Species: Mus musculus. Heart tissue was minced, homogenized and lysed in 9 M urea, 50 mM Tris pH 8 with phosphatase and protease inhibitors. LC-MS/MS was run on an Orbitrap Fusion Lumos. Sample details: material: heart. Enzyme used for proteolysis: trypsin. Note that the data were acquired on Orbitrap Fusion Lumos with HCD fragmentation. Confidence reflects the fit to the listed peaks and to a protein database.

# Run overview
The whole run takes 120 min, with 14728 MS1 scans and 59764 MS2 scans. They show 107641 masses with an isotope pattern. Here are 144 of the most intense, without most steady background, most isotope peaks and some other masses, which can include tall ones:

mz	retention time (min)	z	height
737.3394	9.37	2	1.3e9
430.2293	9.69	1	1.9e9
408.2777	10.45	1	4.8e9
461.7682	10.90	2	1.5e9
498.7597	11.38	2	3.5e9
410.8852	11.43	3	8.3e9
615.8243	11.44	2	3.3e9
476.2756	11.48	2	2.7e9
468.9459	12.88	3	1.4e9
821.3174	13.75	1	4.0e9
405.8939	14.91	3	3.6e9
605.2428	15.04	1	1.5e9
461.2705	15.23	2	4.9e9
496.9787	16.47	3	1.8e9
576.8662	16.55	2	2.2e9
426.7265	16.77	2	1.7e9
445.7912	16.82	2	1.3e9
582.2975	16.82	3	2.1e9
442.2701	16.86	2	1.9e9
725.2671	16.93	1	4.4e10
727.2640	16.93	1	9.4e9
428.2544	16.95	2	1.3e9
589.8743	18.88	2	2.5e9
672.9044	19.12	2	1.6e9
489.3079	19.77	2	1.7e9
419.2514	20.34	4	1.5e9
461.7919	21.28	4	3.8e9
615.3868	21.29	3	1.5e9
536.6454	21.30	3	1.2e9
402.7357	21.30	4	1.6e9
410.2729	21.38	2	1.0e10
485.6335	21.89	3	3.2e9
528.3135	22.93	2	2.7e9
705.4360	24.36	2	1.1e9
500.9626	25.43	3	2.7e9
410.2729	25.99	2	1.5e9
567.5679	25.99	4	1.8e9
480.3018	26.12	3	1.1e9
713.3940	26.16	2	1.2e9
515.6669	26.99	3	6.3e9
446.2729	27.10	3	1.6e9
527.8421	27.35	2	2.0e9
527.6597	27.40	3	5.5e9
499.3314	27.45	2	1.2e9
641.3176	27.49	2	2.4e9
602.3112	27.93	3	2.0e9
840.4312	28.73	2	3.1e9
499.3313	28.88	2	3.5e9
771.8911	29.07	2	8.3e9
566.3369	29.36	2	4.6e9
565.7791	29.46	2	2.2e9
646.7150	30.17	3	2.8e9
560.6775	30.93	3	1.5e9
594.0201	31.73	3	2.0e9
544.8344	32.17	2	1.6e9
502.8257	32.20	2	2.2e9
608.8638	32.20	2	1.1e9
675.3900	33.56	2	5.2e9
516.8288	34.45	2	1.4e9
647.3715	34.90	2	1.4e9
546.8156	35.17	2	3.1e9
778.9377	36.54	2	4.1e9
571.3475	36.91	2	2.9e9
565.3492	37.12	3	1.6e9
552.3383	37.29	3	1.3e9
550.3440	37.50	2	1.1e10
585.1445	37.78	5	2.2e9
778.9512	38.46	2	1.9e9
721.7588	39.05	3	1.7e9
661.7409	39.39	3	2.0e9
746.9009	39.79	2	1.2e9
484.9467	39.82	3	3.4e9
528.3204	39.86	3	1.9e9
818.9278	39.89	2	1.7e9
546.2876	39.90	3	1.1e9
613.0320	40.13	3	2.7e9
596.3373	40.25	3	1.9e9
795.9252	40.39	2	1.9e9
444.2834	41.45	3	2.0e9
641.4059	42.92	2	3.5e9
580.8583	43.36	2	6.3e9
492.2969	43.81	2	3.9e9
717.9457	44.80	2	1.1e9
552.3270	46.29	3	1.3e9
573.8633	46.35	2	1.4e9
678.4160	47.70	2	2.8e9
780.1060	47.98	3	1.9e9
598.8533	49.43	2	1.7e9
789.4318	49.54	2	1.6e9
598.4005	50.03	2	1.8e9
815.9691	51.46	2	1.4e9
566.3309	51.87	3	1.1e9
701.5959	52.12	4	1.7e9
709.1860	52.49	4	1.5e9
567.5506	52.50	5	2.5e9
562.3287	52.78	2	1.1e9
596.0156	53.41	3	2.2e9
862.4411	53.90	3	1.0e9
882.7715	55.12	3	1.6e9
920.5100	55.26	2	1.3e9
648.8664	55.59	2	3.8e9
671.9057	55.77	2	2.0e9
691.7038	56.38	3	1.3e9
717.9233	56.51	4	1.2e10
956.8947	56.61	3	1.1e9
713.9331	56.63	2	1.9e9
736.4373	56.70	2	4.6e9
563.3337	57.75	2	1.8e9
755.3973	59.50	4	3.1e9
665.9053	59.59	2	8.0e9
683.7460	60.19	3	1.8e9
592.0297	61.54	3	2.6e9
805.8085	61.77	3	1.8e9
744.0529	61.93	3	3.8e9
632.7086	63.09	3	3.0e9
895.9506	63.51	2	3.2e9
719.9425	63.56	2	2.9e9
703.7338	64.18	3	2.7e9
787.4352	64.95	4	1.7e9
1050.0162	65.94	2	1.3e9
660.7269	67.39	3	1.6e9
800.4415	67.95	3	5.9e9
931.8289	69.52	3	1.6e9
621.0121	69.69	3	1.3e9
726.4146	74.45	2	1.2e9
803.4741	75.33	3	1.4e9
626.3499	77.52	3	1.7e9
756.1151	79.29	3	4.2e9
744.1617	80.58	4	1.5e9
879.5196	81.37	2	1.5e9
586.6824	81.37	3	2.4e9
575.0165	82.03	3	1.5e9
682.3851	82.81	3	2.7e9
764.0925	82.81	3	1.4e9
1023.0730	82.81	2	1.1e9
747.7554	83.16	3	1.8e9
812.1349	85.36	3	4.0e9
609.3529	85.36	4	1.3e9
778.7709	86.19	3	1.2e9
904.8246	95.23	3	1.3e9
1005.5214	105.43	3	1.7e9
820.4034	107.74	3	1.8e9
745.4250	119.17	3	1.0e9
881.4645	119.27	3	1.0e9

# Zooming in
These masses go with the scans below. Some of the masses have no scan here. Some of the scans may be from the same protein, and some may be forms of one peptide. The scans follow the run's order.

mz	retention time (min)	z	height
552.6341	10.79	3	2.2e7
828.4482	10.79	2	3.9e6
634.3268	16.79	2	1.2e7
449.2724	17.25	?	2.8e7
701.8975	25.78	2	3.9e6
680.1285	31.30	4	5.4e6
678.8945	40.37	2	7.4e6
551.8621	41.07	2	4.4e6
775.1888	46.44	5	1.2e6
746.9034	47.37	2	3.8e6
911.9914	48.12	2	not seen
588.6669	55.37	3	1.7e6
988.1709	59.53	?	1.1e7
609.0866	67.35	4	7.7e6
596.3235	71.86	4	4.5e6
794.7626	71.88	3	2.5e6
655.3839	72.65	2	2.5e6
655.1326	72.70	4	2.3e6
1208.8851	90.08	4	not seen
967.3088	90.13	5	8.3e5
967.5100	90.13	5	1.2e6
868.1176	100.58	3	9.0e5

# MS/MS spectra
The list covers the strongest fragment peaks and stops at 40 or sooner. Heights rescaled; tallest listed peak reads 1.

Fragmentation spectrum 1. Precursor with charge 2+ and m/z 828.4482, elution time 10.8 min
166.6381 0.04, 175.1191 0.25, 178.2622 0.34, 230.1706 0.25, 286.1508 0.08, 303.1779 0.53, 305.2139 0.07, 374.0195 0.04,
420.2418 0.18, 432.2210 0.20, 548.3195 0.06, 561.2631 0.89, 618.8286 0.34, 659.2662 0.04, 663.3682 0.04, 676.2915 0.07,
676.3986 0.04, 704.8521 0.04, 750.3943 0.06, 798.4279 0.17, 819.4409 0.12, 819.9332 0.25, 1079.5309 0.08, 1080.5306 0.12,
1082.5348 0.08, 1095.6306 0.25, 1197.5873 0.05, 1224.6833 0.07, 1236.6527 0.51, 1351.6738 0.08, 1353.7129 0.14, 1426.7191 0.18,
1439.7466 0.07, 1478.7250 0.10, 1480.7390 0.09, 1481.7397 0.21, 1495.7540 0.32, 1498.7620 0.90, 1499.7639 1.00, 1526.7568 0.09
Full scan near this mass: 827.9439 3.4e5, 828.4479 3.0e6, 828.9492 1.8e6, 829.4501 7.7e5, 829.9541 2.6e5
Peptide candidates:
1) [TMTpro]-DK[TMTpro]QDEEQR	high, 99%
Source protein: Calreticulin (Calr, P14211)
Peak assignments: y4+ at 561.26; y2+ at 303.18; y7+ at 1236.65; y7++ at 618.83; y1+ at 175.12; precursor-NH3++ at 819.93; b4+ at 1095.63; y3+ at 432.22; b1+ at 420.24; b6+ at 1353.71; precursor-H2O++ at 819.44; y2-NH3+ at 286.15; tag ion at 305.21; b5+ at 1224.68; y5+ at 676.29; b4++ at 548.32; int. K[TMTpro]QD at 676.40; y5-NH3+ at 659.27

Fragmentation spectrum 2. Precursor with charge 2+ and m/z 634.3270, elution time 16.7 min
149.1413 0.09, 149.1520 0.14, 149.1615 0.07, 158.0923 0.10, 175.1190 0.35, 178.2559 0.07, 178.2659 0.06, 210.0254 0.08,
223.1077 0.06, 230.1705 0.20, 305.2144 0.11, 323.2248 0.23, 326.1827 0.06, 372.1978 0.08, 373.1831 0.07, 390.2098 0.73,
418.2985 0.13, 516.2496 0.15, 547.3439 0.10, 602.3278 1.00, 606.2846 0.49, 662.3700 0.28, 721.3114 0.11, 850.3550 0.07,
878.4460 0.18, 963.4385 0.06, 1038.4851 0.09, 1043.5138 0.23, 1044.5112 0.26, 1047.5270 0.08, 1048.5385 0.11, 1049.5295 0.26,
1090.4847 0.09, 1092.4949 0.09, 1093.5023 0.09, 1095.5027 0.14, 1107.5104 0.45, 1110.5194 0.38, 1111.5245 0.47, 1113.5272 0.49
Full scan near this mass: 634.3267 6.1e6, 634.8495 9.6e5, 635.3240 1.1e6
Peptide candidates:
1) [TMTpro]-LEDTDQSR	high, 99%
Source protein: Nondiscriminating glutamyl-tRNA synthetase EARS2, mitochondrial (Ears2, Q9CXJ1)
Peak assignments: y3+ at 390.21; y5+ at 606.28; y1+ at 175.12; b3+ at 662.37; b5+ at 878.45; b1+ at 418.30; tag ion at 305.21; y6+ at 721.31; y1-NH3+ at 158.09; b2+ at 547.34; y3-H2O+ at 372.20; y7+ at 850.36; y3-NH3+ at 373.18

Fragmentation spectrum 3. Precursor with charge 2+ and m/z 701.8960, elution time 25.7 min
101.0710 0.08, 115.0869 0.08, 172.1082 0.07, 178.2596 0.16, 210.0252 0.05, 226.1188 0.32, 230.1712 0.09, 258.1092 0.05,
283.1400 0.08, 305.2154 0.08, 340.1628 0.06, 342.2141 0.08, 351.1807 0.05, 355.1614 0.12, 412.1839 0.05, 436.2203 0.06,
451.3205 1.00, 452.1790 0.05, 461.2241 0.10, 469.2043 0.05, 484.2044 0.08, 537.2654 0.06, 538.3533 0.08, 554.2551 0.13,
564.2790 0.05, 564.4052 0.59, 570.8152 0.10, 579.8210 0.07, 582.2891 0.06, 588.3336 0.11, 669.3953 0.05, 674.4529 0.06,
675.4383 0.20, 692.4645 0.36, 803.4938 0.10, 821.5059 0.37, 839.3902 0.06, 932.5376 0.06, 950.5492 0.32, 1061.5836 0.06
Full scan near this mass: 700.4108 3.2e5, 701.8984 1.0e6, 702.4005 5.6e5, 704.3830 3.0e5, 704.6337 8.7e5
Peptide candidates:
1) LGGPQEEQIK[TMTpro]	high, 99%
Source protein: Transaldolase (Taldo1, Q93092)
Peak assignments: y1+ at 451.32; y2+ at 564.41; y4+ at 821.51; y3+ at 692.46; int. PQ at 226.12; y5+ at 950.55; y3-NH3+ at 675.44; int. PQE at 355.16; y7++ at 588.33; y4-H2O+ at 803.49; int. GPQ at 283.14; tag ion at 305.22; int. PQEE at 484.20; imm Q at 101.07; y7-NH3++ at 579.82; y5-H2O+ at 932.54; b5-NH3+ at 436.22; b6+ at 582.29; b8+ at 839.39; y3-H2O+ at 674.45; int. GGPQ at 340.16; y6-NH3+ at 1061.58; b6-H2O+ at 564.28; int. GPQE at 412.18; int. QE at 258.11

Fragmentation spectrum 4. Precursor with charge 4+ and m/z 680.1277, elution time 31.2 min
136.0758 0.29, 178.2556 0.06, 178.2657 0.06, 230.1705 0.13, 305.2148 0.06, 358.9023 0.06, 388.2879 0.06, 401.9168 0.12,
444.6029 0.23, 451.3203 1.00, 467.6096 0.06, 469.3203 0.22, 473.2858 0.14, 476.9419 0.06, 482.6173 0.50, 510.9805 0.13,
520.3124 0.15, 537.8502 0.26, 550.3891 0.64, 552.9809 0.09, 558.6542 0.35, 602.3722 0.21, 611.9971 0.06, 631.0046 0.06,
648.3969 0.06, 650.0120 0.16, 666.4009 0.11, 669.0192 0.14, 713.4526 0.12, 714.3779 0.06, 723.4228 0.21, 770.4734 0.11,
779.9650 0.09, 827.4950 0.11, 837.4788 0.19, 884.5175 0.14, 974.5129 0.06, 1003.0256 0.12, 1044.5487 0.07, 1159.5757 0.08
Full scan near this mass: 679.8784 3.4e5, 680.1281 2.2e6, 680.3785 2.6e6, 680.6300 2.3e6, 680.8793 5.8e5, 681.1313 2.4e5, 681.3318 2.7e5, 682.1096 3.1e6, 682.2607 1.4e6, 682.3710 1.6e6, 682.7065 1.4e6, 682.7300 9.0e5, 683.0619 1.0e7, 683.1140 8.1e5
Peptide candidates:
1) [TMTpro]-TVK[TMTpro]HEQNIDC[Carbamidomethyl]GGGYVK[TMTpro]	high, 99%
Source protein: Calreticulin (Calr, P14211)
Peak assignments: y1+ at 451.32; y2+ at 550.39; b7+++ at 482.62; b9+++ at 558.65; imm Y at 136.08; b4++ at 537.85; b6+++ at 444.60; b3++ at 469.32; b5++ at 602.37; b7++ at 723.42; b9++ at 837.48; b12+++ at 650.01; b8+++ at 520.31; y6+ at 884.52; b13+++ at 669.02; b5+++ at 401.92; b13++ at 1003.03; y3+ at 713.45; b6++ at 666.40; y4+ at 770.47; y5+ at 827.50; b8++ at 779.97; y8+ at 1159.58; y7+ at 1044.55; tag ion at 305.21; b11+++ at 631.00; b10+++ at 612.00; b12++ at 974.51; b4+++ at 358.90

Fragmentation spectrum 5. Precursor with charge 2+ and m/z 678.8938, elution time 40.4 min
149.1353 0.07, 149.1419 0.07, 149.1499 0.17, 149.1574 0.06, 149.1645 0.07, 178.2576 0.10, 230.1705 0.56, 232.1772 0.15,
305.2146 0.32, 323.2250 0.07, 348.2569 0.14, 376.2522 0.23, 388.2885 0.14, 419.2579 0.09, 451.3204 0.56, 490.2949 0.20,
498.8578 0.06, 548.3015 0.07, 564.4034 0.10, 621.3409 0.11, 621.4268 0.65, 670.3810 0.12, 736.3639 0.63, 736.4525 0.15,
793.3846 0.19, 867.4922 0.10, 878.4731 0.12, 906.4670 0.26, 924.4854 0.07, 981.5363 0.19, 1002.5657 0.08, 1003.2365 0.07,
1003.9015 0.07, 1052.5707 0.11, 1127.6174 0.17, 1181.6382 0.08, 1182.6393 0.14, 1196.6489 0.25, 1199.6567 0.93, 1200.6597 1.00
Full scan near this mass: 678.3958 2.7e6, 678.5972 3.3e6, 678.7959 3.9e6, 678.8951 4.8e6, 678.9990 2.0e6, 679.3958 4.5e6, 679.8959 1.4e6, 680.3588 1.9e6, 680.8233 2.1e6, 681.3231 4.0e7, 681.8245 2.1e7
Peptide candidates:
1) [TMTpro]-ANMDGLK[TMTpro]	high, 99%
Source protein: Signal recognition particle 14 kDa protein (Srp14, P16254)
Peak assignments: y3+ at 621.43; b4+ at 736.36; y1+ at 451.32; tag ion at 305.21; b6+ at 906.47; b1+ at 376.25; b2+ at 490.29; y6+ at 981.54; b5+ at 793.38; y4+ at 736.45; a1+ at 348.26; a6+ at 878.47; precursor-NH3++ at 670.38; b3+ at 621.34; y2+ at 564.40; y5+ at 867.49

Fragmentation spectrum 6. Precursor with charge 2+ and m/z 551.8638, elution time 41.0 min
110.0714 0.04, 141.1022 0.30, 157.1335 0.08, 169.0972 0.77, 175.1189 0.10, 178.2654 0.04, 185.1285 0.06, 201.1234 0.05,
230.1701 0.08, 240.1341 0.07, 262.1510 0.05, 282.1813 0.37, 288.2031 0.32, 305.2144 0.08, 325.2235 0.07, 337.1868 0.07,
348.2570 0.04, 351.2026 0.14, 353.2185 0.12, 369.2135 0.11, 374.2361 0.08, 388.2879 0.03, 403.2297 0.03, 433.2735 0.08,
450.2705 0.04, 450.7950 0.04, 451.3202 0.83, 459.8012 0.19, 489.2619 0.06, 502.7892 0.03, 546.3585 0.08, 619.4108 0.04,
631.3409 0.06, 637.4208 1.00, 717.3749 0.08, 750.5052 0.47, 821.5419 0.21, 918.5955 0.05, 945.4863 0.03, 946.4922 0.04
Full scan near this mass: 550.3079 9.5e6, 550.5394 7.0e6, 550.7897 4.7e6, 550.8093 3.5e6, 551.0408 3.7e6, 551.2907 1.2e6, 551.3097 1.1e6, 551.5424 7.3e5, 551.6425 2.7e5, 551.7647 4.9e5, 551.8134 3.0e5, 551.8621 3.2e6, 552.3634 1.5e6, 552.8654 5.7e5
Peptide candidates:
1) LAPALSVK[TMTpro]	high, 98%
Source protein: Transaldolase (Taldo1, Q93092)
Peak assignments: y3+ at 637.42; y1+ at 451.32; int. AP at 169.10; y4+ at 750.51; b3+ at 282.18; int. AP-CO at 141.10; y5+ at 821.54; y6++ at 459.80; b4+ at 353.22; int. PALS at 369.21; a2+ at 157.13; tag ion at 305.21; a4+ at 325.22; int. APA at 240.13; b2+ at 185.13; y6+ at 918.60; int. LS at 201.12; y3-H2O+ at 619.41; y6-H2O++ at 450.80

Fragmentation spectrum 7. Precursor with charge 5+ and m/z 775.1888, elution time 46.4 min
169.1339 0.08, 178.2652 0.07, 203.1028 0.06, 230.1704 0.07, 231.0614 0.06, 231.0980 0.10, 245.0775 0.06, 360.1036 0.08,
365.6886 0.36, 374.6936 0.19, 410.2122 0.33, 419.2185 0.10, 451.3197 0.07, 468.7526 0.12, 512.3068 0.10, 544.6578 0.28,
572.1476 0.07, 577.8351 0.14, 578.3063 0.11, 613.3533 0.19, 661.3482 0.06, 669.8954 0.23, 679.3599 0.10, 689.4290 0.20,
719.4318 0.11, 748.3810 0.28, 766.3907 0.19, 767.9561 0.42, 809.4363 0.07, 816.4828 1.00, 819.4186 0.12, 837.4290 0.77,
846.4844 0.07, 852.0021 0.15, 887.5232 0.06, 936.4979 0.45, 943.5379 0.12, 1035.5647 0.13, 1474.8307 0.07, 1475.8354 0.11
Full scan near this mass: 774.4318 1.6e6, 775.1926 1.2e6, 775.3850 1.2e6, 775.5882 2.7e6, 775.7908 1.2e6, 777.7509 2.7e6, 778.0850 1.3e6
Peptide candidates:
1) [TMTpro]-GSETSAVVTEEDDDDEDAAPPVIAPRPDHTK[TMTpro]	high, 99%
Source protein: Serine/threonine-protein kinase PAK 2 (Pak2, Q8CIN4)
Peak assignments: y12++ at 816.48; b6+ at 837.43; b7+ at 936.50; y11++ at 767.96; y12+++ at 544.66; b5-H2O+ at 748.38; y9++ at 669.90; y3+ at 689.43; y8++ at 613.35; b5+ at 766.39; y13++ at 852.00; y7++ at 577.84; b8+ at 1035.56; b6-H2O+ at 819.42; y10++ at 719.43; b3+ at 578.31; b4+ at 679.36; int. ET at 231.10; y11+++ at 512.31; int. EDD at 360.10; a6+ at 809.44; y1+ at 451.32; int. DD at 231.06; b4-H2O+ at 661.35; int. ED at 245.08; y14++ at 887.52; int. ET-CO at 203.10

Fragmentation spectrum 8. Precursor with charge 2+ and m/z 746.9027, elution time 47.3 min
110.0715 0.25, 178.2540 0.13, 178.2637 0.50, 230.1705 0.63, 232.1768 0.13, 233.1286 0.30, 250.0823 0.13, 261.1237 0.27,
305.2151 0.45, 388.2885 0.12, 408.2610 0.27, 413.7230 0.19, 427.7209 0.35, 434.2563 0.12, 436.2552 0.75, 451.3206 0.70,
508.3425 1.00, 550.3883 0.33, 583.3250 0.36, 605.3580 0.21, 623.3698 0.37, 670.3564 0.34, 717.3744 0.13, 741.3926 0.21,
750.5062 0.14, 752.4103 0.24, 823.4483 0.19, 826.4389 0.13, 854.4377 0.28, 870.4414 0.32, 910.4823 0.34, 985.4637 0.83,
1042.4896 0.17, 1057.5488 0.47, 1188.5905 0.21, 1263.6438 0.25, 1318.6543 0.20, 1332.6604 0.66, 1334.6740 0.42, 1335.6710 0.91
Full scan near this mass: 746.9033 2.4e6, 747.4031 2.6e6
Peptide candidates:
1) [TMTpro]-MFSAEN[Deamidated]GK[TMTpro]	high, 99%
Source protein: Transaldolase (Taldo1, Q93092)
Peak assignments: y2+ at 508.34; b6+ at 985.46; b1+ at 436.26; y1+ at 451.32; y7+ at 1057.55; tag ion at 305.22; y3+ at 623.37; b2+ at 583.33; y6+ at 910.48; b3+ at 670.36; b5+ at 870.44; a1+ at 408.26; y4+ at 752.41; y3-H2O+ at 605.36; b4+ at 741.39; y5+ at 823.45; b7+ at 1042.49

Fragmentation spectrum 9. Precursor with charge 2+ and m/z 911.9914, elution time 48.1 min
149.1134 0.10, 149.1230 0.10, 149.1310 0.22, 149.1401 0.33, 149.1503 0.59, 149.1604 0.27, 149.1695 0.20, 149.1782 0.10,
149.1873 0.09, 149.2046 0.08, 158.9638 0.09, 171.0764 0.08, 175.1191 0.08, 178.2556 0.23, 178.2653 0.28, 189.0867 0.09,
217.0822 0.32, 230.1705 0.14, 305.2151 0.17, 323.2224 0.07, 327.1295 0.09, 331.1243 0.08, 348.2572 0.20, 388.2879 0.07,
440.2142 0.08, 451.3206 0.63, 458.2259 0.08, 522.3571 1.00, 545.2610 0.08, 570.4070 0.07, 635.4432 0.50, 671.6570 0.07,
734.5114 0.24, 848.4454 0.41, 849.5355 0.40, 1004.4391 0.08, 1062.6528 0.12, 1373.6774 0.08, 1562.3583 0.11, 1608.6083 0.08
Peptide candidates:
1) SELGASSENVDVIAK[TMTpro]	high, 99%
Source protein: Nondiscriminating glutamyl-tRNA synthetase EARS2, mitochondrial (Ears2, Q9CXJ1)
Peak assignments: y2+ at 522.36; y1+ at 451.32; y3+ at 635.44; y5+ at 849.54; b2+ at 217.08; y4+ at 734.51; tag ion at 305.22; y7+ at 1062.65; a2+ at 189.09; b6+ at 545.26; b5-H2O+ at 440.21; int. SEN at 331.12; b5+ at 458.23

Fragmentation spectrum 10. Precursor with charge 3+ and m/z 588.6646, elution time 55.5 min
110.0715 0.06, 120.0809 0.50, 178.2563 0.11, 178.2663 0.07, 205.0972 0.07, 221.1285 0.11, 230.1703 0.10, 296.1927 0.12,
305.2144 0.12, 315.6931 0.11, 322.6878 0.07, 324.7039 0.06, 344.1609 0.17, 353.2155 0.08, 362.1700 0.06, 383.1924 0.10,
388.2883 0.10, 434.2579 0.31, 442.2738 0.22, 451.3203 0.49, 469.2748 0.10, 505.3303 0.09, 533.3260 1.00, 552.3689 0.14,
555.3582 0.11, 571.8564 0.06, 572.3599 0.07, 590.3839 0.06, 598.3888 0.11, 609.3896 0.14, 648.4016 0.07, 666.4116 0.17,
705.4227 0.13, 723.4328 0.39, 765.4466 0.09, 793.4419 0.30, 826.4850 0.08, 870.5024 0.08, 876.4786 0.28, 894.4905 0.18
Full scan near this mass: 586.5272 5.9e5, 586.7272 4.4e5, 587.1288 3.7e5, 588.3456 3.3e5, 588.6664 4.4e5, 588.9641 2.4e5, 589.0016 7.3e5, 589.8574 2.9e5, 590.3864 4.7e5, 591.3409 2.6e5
Peptide candidates:
1) [TMTpro]-EVPYTFGGGTK[TMTpro]	high, 99%
Source protein: Ig kappa chain V-III region 50S10.1 (P03977)
Peak assignments: b2+ at 533.33; imm F at 120.08; y1+ at 451.32; y5+ at 723.43; b1+ at 434.26; b4+ at 793.44; b5-H2O+ at 876.48; b5+ at 894.49; y4+ at 666.41; int. PYT-H2O at 344.16; y3+ at 609.39; y2+ at 552.37; y5-H2O+ at 705.42; tag ion at 305.21; y3-H2O++ at 296.19; a4+ at 765.45; a2+ at 505.33; y5-H2O++ at 353.22; y6+ at 870.50; y4-H2O+ at 648.40; int. FG at 205.10; y4-H2O++ at 324.70; int. PYT at 362.17

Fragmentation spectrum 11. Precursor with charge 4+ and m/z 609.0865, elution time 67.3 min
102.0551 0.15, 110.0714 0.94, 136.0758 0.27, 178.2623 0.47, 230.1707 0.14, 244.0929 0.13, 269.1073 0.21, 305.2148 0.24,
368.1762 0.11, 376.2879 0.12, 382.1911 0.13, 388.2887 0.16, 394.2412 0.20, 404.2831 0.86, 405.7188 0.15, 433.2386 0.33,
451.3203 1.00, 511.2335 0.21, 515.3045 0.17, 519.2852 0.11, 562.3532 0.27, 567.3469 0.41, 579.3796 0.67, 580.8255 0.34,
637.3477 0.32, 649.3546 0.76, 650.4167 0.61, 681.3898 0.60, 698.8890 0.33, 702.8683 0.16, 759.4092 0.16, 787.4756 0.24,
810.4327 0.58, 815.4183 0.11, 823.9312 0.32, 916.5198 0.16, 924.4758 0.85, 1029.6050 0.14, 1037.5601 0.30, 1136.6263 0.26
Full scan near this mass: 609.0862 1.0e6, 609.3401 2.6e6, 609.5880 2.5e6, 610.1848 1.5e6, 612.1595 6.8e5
Peptide candidates:
1) [TMTpro]-VYNENLVHMIEHAQK[TMTpro]	high, 99%
Source protein: Pre-mRNA-splicing factor SPF27 (Bcas2, Q9D287)
Peak assignments: y1+ at 451.32; imm H at 110.07; b1+ at 404.28; b5+ at 924.48; y8++ at 649.35; y2+ at 579.38; y3+ at 650.42; b3+ at 681.39; b4+ at 810.43; b2+ at 567.35; y7++ at 580.83; y8+++ at 433.24; y9++ at 698.89; b8++ at 637.35; b11++ at 823.93; b6+ at 1037.56; imm Y at 136.08; y2-NH3+ at 562.35; b7+ at 1136.63; y4+ at 787.48; tag ion at 305.21; int. HMIE at 511.23; int. HM at 269.11; y4++ at 394.24; y6++ at 515.30; b10++ at 759.41; b9++ at 702.87; y5+ at 916.52; imm E at 102.06; y6+ at 1029.61; int. HMI at 382.19; int. NE at 244.09; a1+ at 376.29; int. VHM at 368.18; b11-NH3++ at 815.42

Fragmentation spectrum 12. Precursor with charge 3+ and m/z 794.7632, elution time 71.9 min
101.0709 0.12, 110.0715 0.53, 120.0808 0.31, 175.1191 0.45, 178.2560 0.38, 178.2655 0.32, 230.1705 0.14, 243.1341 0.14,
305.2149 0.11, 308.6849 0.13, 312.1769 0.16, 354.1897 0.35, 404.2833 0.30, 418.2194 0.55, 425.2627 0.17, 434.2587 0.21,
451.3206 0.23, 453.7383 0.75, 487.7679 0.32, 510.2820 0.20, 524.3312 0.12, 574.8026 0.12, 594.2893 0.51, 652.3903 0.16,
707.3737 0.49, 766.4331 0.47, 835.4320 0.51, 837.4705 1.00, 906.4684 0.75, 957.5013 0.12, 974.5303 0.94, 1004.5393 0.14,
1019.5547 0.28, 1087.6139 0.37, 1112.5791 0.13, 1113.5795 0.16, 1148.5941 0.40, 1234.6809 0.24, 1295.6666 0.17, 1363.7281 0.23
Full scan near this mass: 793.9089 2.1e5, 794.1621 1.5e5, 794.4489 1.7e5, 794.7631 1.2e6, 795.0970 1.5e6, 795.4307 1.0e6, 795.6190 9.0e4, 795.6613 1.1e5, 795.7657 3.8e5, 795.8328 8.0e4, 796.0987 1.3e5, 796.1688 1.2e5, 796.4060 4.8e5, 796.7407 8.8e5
Peptide candidates:
1) [TMTpro]-EC[Carbamidomethyl]LQALEFLHANQVIHR	high, 99%
Source protein: Serine/threonine-protein kinase PAK 2 (Pak2, Q8CIN4)
Peak assignments: y7+ at 837.47; y8+ at 974.53; b5+ at 906.47; imm H at 110.07; b2+ at 594.29; b4+ at 835.43; b3+ at 707.37; y6+ at 766.43; y1+ at 175.12; b7+ at 1148.59; y9+ at 1087.61; y8++ at 487.77; imm F at 120.08; b6+ at 1019.55; y10+ at 1234.68; y11+ at 1363.73; b1+ at 434.26; b8+ at 1295.67; y3+ at 425.26; y2+ at 312.18; y5+ at 652.39; int. LE at 243.13; y8-NH3+ at 957.50; y4+ at 524.33; imm Q at 101.07; tag ion at 305.21

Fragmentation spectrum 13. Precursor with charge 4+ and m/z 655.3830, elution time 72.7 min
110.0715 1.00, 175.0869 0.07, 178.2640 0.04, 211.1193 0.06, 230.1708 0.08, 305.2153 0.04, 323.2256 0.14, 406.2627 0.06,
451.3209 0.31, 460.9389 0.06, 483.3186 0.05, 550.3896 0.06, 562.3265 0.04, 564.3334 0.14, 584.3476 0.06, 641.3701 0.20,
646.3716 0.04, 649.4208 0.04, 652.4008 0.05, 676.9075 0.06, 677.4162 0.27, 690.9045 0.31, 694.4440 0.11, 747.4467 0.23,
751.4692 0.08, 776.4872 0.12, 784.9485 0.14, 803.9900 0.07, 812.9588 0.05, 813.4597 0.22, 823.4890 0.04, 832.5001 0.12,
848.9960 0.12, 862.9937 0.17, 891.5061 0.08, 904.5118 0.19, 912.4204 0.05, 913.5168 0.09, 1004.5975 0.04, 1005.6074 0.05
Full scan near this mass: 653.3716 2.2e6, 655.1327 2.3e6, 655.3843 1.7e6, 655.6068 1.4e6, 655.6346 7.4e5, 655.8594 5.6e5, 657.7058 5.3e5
Peptide candidates:
1) [TMTpro]-DIK[TMTpro]SDNVLLGMEGSVK[TMTpro] picked at isotope +1	high, 99%
Source protein: Serine/threonine-protein kinase PAK 2 (Pak2, Q8CIN4)
Peak assignments: b7++ at 690.90; y1+ at 451.32; y4-NH3+ at 677.42; b8++ at 747.45; b6++ at 641.37; b10++ at 832.50; y4+ at 694.44; b9++ at 803.99; b5++ at 584.35; y2+ at 550.39; b3++ at 483.32; tag ion at 305.22; y5+ at 823.49

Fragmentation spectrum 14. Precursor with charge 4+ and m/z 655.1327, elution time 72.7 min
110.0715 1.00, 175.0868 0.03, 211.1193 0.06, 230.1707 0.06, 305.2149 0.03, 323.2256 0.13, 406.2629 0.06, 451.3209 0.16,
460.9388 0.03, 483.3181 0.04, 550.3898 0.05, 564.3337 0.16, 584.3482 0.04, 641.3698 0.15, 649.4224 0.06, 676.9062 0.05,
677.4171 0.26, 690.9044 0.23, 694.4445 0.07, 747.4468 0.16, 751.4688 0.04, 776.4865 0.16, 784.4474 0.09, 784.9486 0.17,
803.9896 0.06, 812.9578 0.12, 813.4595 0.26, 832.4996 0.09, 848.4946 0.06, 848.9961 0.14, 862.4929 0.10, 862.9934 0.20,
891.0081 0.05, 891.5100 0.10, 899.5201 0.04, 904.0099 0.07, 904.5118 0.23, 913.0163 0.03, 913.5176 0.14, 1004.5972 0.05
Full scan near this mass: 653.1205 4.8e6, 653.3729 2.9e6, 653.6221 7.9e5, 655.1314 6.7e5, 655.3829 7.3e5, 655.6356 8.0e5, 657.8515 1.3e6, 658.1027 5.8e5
Peptide candidates:
1) [TMTpro]-DIK[TMTpro]SDNVLLGMEGSVK[TMTpro]	high, 99%
Source protein: Serine/threonine-protein kinase PAK 2 (Pak2, Q8CIN4)
Peak assignments: y4-NH3+ at 677.42; b7++ at 690.90; y1+ at 451.32; b8++ at 747.45; b6++ at 641.37; b10++ at 832.50; y4+ at 694.44; b9++ at 803.99; y2+ at 550.39; b3++ at 483.32; b5++ at 584.35; tag ion at 305.21

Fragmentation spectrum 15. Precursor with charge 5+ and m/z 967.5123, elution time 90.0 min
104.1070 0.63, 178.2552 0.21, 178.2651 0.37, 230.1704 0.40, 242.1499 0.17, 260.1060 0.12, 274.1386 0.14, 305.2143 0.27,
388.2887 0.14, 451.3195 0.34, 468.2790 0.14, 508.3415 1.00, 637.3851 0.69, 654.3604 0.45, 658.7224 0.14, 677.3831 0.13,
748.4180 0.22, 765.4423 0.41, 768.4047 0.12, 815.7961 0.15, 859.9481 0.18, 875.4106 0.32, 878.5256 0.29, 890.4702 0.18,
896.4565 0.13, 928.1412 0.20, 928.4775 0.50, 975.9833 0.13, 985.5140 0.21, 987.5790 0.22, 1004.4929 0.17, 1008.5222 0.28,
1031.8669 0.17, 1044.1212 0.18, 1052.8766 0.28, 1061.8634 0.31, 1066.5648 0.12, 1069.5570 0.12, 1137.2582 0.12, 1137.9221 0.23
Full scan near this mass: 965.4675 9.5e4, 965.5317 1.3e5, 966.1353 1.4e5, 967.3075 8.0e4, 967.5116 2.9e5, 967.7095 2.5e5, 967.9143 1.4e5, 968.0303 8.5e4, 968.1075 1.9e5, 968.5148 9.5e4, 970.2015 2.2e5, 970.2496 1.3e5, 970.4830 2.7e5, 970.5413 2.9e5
Peptide candidates:
1) [TMTpro]-YYEDK[TMTpro]PEGGAC[Carbamidomethyl]AGVK[TMTpro]EDLGAC[Carbamidomethyl]LLQSAC[Carbamidomethyl]VLQEGK[TMTpro] picked at isotope +1	fairly high, 90%
Source protein: Cytochrome c oxidase assembly factor 5 (Coa5, Q99M07)
Peak assignments: y2+ at 508.34; y3+ at 637.39; b17+++ isotope at 928.48; b5++ at 654.36; y4+ at 765.44; y1+ at 451.32; b4+ at 875.41; b21+++ at 1061.86; y5+ at 878.53; b20+++ at 1008.52; tag ion at 305.21; y4-NH3+ at 748.42; b17+++ at 928.14; b10++ at 859.95; int. LQ at 242.15; b1+ at 468.28; int. EDK[TMTpro] at 677.38; b23+++ at 1137.26; int. C[Carbamidomethyl]V at 260.11

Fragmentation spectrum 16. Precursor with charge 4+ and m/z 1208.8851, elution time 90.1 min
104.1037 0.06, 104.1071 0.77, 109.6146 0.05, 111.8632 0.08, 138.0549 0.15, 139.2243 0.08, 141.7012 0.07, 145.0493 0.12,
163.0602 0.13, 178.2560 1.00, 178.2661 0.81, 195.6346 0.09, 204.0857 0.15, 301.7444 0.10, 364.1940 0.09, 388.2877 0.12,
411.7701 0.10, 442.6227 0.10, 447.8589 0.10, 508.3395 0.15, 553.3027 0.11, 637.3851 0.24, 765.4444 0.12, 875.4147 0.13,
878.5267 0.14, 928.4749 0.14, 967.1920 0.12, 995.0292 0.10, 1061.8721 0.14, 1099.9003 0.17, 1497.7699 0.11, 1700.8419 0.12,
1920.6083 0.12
Peptide candidates:
1) [TMTpro]-YYEDK[TMTpro]PEGGAC[Carbamidomethyl]AGVK[TMTpro]EDLGAC[Carbamidomethyl]LLQSAC[Carbamidomethyl]VLQEGK[TMTpro]	low, 60%
2) other	low, 40%
Source protein: Cytochrome c oxidase assembly factor 5 (Coa5, Q99M07), if the peptide is right
Peak assignments: y3+ at 637.39; y2+ at 508.34; y5+ at 878.53; b21+++ at 1061.87; b4+ at 875.41; y4+ at 765.44

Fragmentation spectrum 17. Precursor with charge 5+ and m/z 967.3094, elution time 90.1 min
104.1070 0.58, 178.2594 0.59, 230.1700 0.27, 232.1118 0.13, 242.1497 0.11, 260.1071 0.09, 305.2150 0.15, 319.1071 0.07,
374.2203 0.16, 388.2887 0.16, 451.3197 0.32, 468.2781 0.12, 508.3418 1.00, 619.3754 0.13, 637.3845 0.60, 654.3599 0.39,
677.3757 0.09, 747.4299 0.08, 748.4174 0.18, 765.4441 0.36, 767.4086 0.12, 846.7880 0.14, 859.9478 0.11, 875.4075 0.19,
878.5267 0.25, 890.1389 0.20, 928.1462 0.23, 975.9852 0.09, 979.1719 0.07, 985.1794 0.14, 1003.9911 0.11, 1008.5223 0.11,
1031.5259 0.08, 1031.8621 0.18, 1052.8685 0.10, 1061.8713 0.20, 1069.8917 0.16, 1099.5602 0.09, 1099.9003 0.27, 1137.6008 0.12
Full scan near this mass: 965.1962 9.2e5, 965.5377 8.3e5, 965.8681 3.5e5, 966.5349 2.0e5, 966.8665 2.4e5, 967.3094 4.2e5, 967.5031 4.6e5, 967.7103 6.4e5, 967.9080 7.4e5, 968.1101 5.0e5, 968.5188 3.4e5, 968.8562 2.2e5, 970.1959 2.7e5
Peptide candidates:
1) [TMTpro]-YYEDK[TMTpro]PEGGAC[Carbamidomethyl]AGVK[TMTpro]EDLGAC[Carbamidomethyl]LLQSAC[Carbamidomethyl]VLQEGK[TMTpro]	high, 99%
Source protein: Cytochrome c oxidase assembly factor 5 (Coa5, Q99M07)
Peak assignments: y2+ at 508.34; y3+ at 637.38; b5++ at 654.36; y4+ at 765.44; y1+ at 451.32; b22+++ isotope at 1099.90; y5+ at 878.53; b17+++ at 928.15; b21+++ at 1061.87; b4+ at 875.41; y4-NH3+ at 748.42; y4-H2O++ at 374.22; tag ion at 305.22; b15+++ at 846.79; int. C[Carbamidomethyl]V-CO at 232.11; y3-H2O+ at 619.38; b1+ at 468.28; b7++ at 767.41; b13++ at 1003.99; b10++ at 859.95; b20+++ at 1008.52; int. LQ at 242.15; b22+++ at 1099.56; int. EDK[TMTpro] at 677.38; int. C[Carbamidomethyl]V at 260.11; y4-H2O+ at 747.43; int. SAC[Carbamidomethyl] at 319.11

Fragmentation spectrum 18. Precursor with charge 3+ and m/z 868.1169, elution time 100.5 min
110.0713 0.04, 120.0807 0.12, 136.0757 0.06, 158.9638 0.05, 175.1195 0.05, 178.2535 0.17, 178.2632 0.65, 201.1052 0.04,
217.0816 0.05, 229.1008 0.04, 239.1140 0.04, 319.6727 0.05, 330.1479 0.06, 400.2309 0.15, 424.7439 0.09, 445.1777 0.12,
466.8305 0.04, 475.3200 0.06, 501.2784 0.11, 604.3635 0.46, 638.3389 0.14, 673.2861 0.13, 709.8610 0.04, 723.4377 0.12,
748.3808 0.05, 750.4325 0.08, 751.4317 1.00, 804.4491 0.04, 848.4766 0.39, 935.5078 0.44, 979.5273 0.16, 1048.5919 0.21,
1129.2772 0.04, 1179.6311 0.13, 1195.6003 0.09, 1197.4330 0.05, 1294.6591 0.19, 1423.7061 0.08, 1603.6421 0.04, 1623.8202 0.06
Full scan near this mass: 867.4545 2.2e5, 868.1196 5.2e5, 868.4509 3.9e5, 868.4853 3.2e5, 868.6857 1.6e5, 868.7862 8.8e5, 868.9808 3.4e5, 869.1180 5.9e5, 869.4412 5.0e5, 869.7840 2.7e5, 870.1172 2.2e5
Peptide candidates:
1) [TMTpro]-GLEFPMTDLDMLSPIHTPQR	high, 99%
Source protein: Target of Myb1 membrane trafficking protein (Tom1, O88746)
Peak assignments: b4+ at 751.43; b3+ at 604.36; y8+ at 935.51; y9+ at 1048.59; y11+ at 1294.66; b6+ at 979.53; y3+ at 400.23; y5+ at 638.34; int. PMTDLD at 673.29; y10+ at 1179.63; imm F at 120.08; int. PMTD at 445.18; a4+ at 723.44; y4+ at 501.28; y7++ at 424.74; b8+ at 1195.60; b10+ at 1423.71; int. PMT at 330.15; y14+ at 1623.82; b2+ at 475.32; y5++ at 319.67; y1+ at 175.12; int. TD at 217.08; imm H at 110.07; int. PM at 229.10; int. HT at 239.11; int. PM-CO at 201.11

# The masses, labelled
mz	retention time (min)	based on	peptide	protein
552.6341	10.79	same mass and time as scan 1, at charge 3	[TMTpro]-DK[TMTpro]QDEEQR	Calr
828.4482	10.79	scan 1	[TMTpro]-DK[TMTpro]QDEEQR	Calr
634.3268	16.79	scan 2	[TMTpro]-LEDTDQSR	Ears2
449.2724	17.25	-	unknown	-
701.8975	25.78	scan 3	LGGPQEEQIK[TMTpro]	Taldo1
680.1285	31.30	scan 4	[TMTpro]-TVK[TMTpro]HEQNIDC[Carbamidomethyl]GGGYVK[TMTpro]	Calr
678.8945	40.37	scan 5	[TMTpro]-ANMDGLK[TMTpro]	Srp14
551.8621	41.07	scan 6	LAPALSVK[TMTpro]	Taldo1
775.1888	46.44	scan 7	[TMTpro]-GSETSAVVTEEDDDDEDAAPPVIAPRPDHTK[TMTpro]	Pak2
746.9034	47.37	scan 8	[TMTpro]-MFSAEN[Deamidated]GK[TMTpro]	Taldo1
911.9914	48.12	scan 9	SELGASSENVDVIAK[TMTpro]	Ears2
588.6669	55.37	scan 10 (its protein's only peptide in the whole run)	[TMTpro]-EVPYTFGGGTK[TMTpro]	Ig kappa chain V-III region 50S10.1 (P03977) (rests on one peptide)
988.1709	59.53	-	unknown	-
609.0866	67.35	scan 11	[TMTpro]-VYNENLVHMIEHAQK[TMTpro]	Bcas2
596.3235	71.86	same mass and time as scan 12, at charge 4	[TMTpro]-EC[Carbamidomethyl]LQALEFLHANQVIHR	Pak2
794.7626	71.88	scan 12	[TMTpro]-EC[Carbamidomethyl]LQALEFLHANQVIHR	Pak2
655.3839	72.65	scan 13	[TMTpro]-DIK[TMTpro]SDNVLLGMEGSVK[TMTpro] picked at isotope +1	Pak2
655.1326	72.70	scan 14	[TMTpro]-DIK[TMTpro]SDNVLLGMEGSVK[TMTpro]	Pak2
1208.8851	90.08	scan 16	[TMTpro]-YYEDK[TMTpro]PEGGAC[Carbamidomethyl]AGVK[TMTpro]EDLGAC[Carbamidomethyl]LLQSAC[Carbamidomethyl]VLQEGK[TMTpro] (uncertain)	Coa5, if the peptide is right
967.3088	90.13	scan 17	[TMTpro]-YYEDK[TMTpro]PEGGAC[Carbamidomethyl]AGVK[TMTpro]EDLGAC[Carbamidomethyl]LLQSAC[Carbamidomethyl]VLQEGK[TMTpro]	Coa5
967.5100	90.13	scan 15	[TMTpro]-YYEDK[TMTpro]PEGGAC[Carbamidomethyl]AGVK[TMTpro]EDLGAC[Carbamidomethyl]LLQSAC[Carbamidomethyl]VLQEGK[TMTpro] picked at isotope +1	Coa5
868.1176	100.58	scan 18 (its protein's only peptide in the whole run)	[TMTpro]-GLEFPMTDLDMLSPIHTPQR	Tom1 (rests on one peptide)

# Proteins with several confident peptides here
- Scans 1 and 4: 2 peptides of Calreticulin (Calr, P14211). These scans cover residues 96-111 and 359-366 of its 416 residues.
- Scans 2 and 9: 2 peptides of Nondiscriminating glutamyl-tRNA synthetase EARS2, mitochondrial (Ears2, Q9CXJ1). These scans cover residues 75-82 and 433-447 of its 523 residues.
- Scans 3, 6 and 8: 3 peptides of Transaldolase (Taldo1, Q93092). These scans cover residues 72-81, 270-277 and 330-337 of its 337 residues.
- Scans 7, 12, 13 and 14: 3 peptides of Serine/threonine-protein kinase PAK 2 (Pak2, Q8CIN4). These scans cover residues 161-191 and 351-383 of its 524 residues.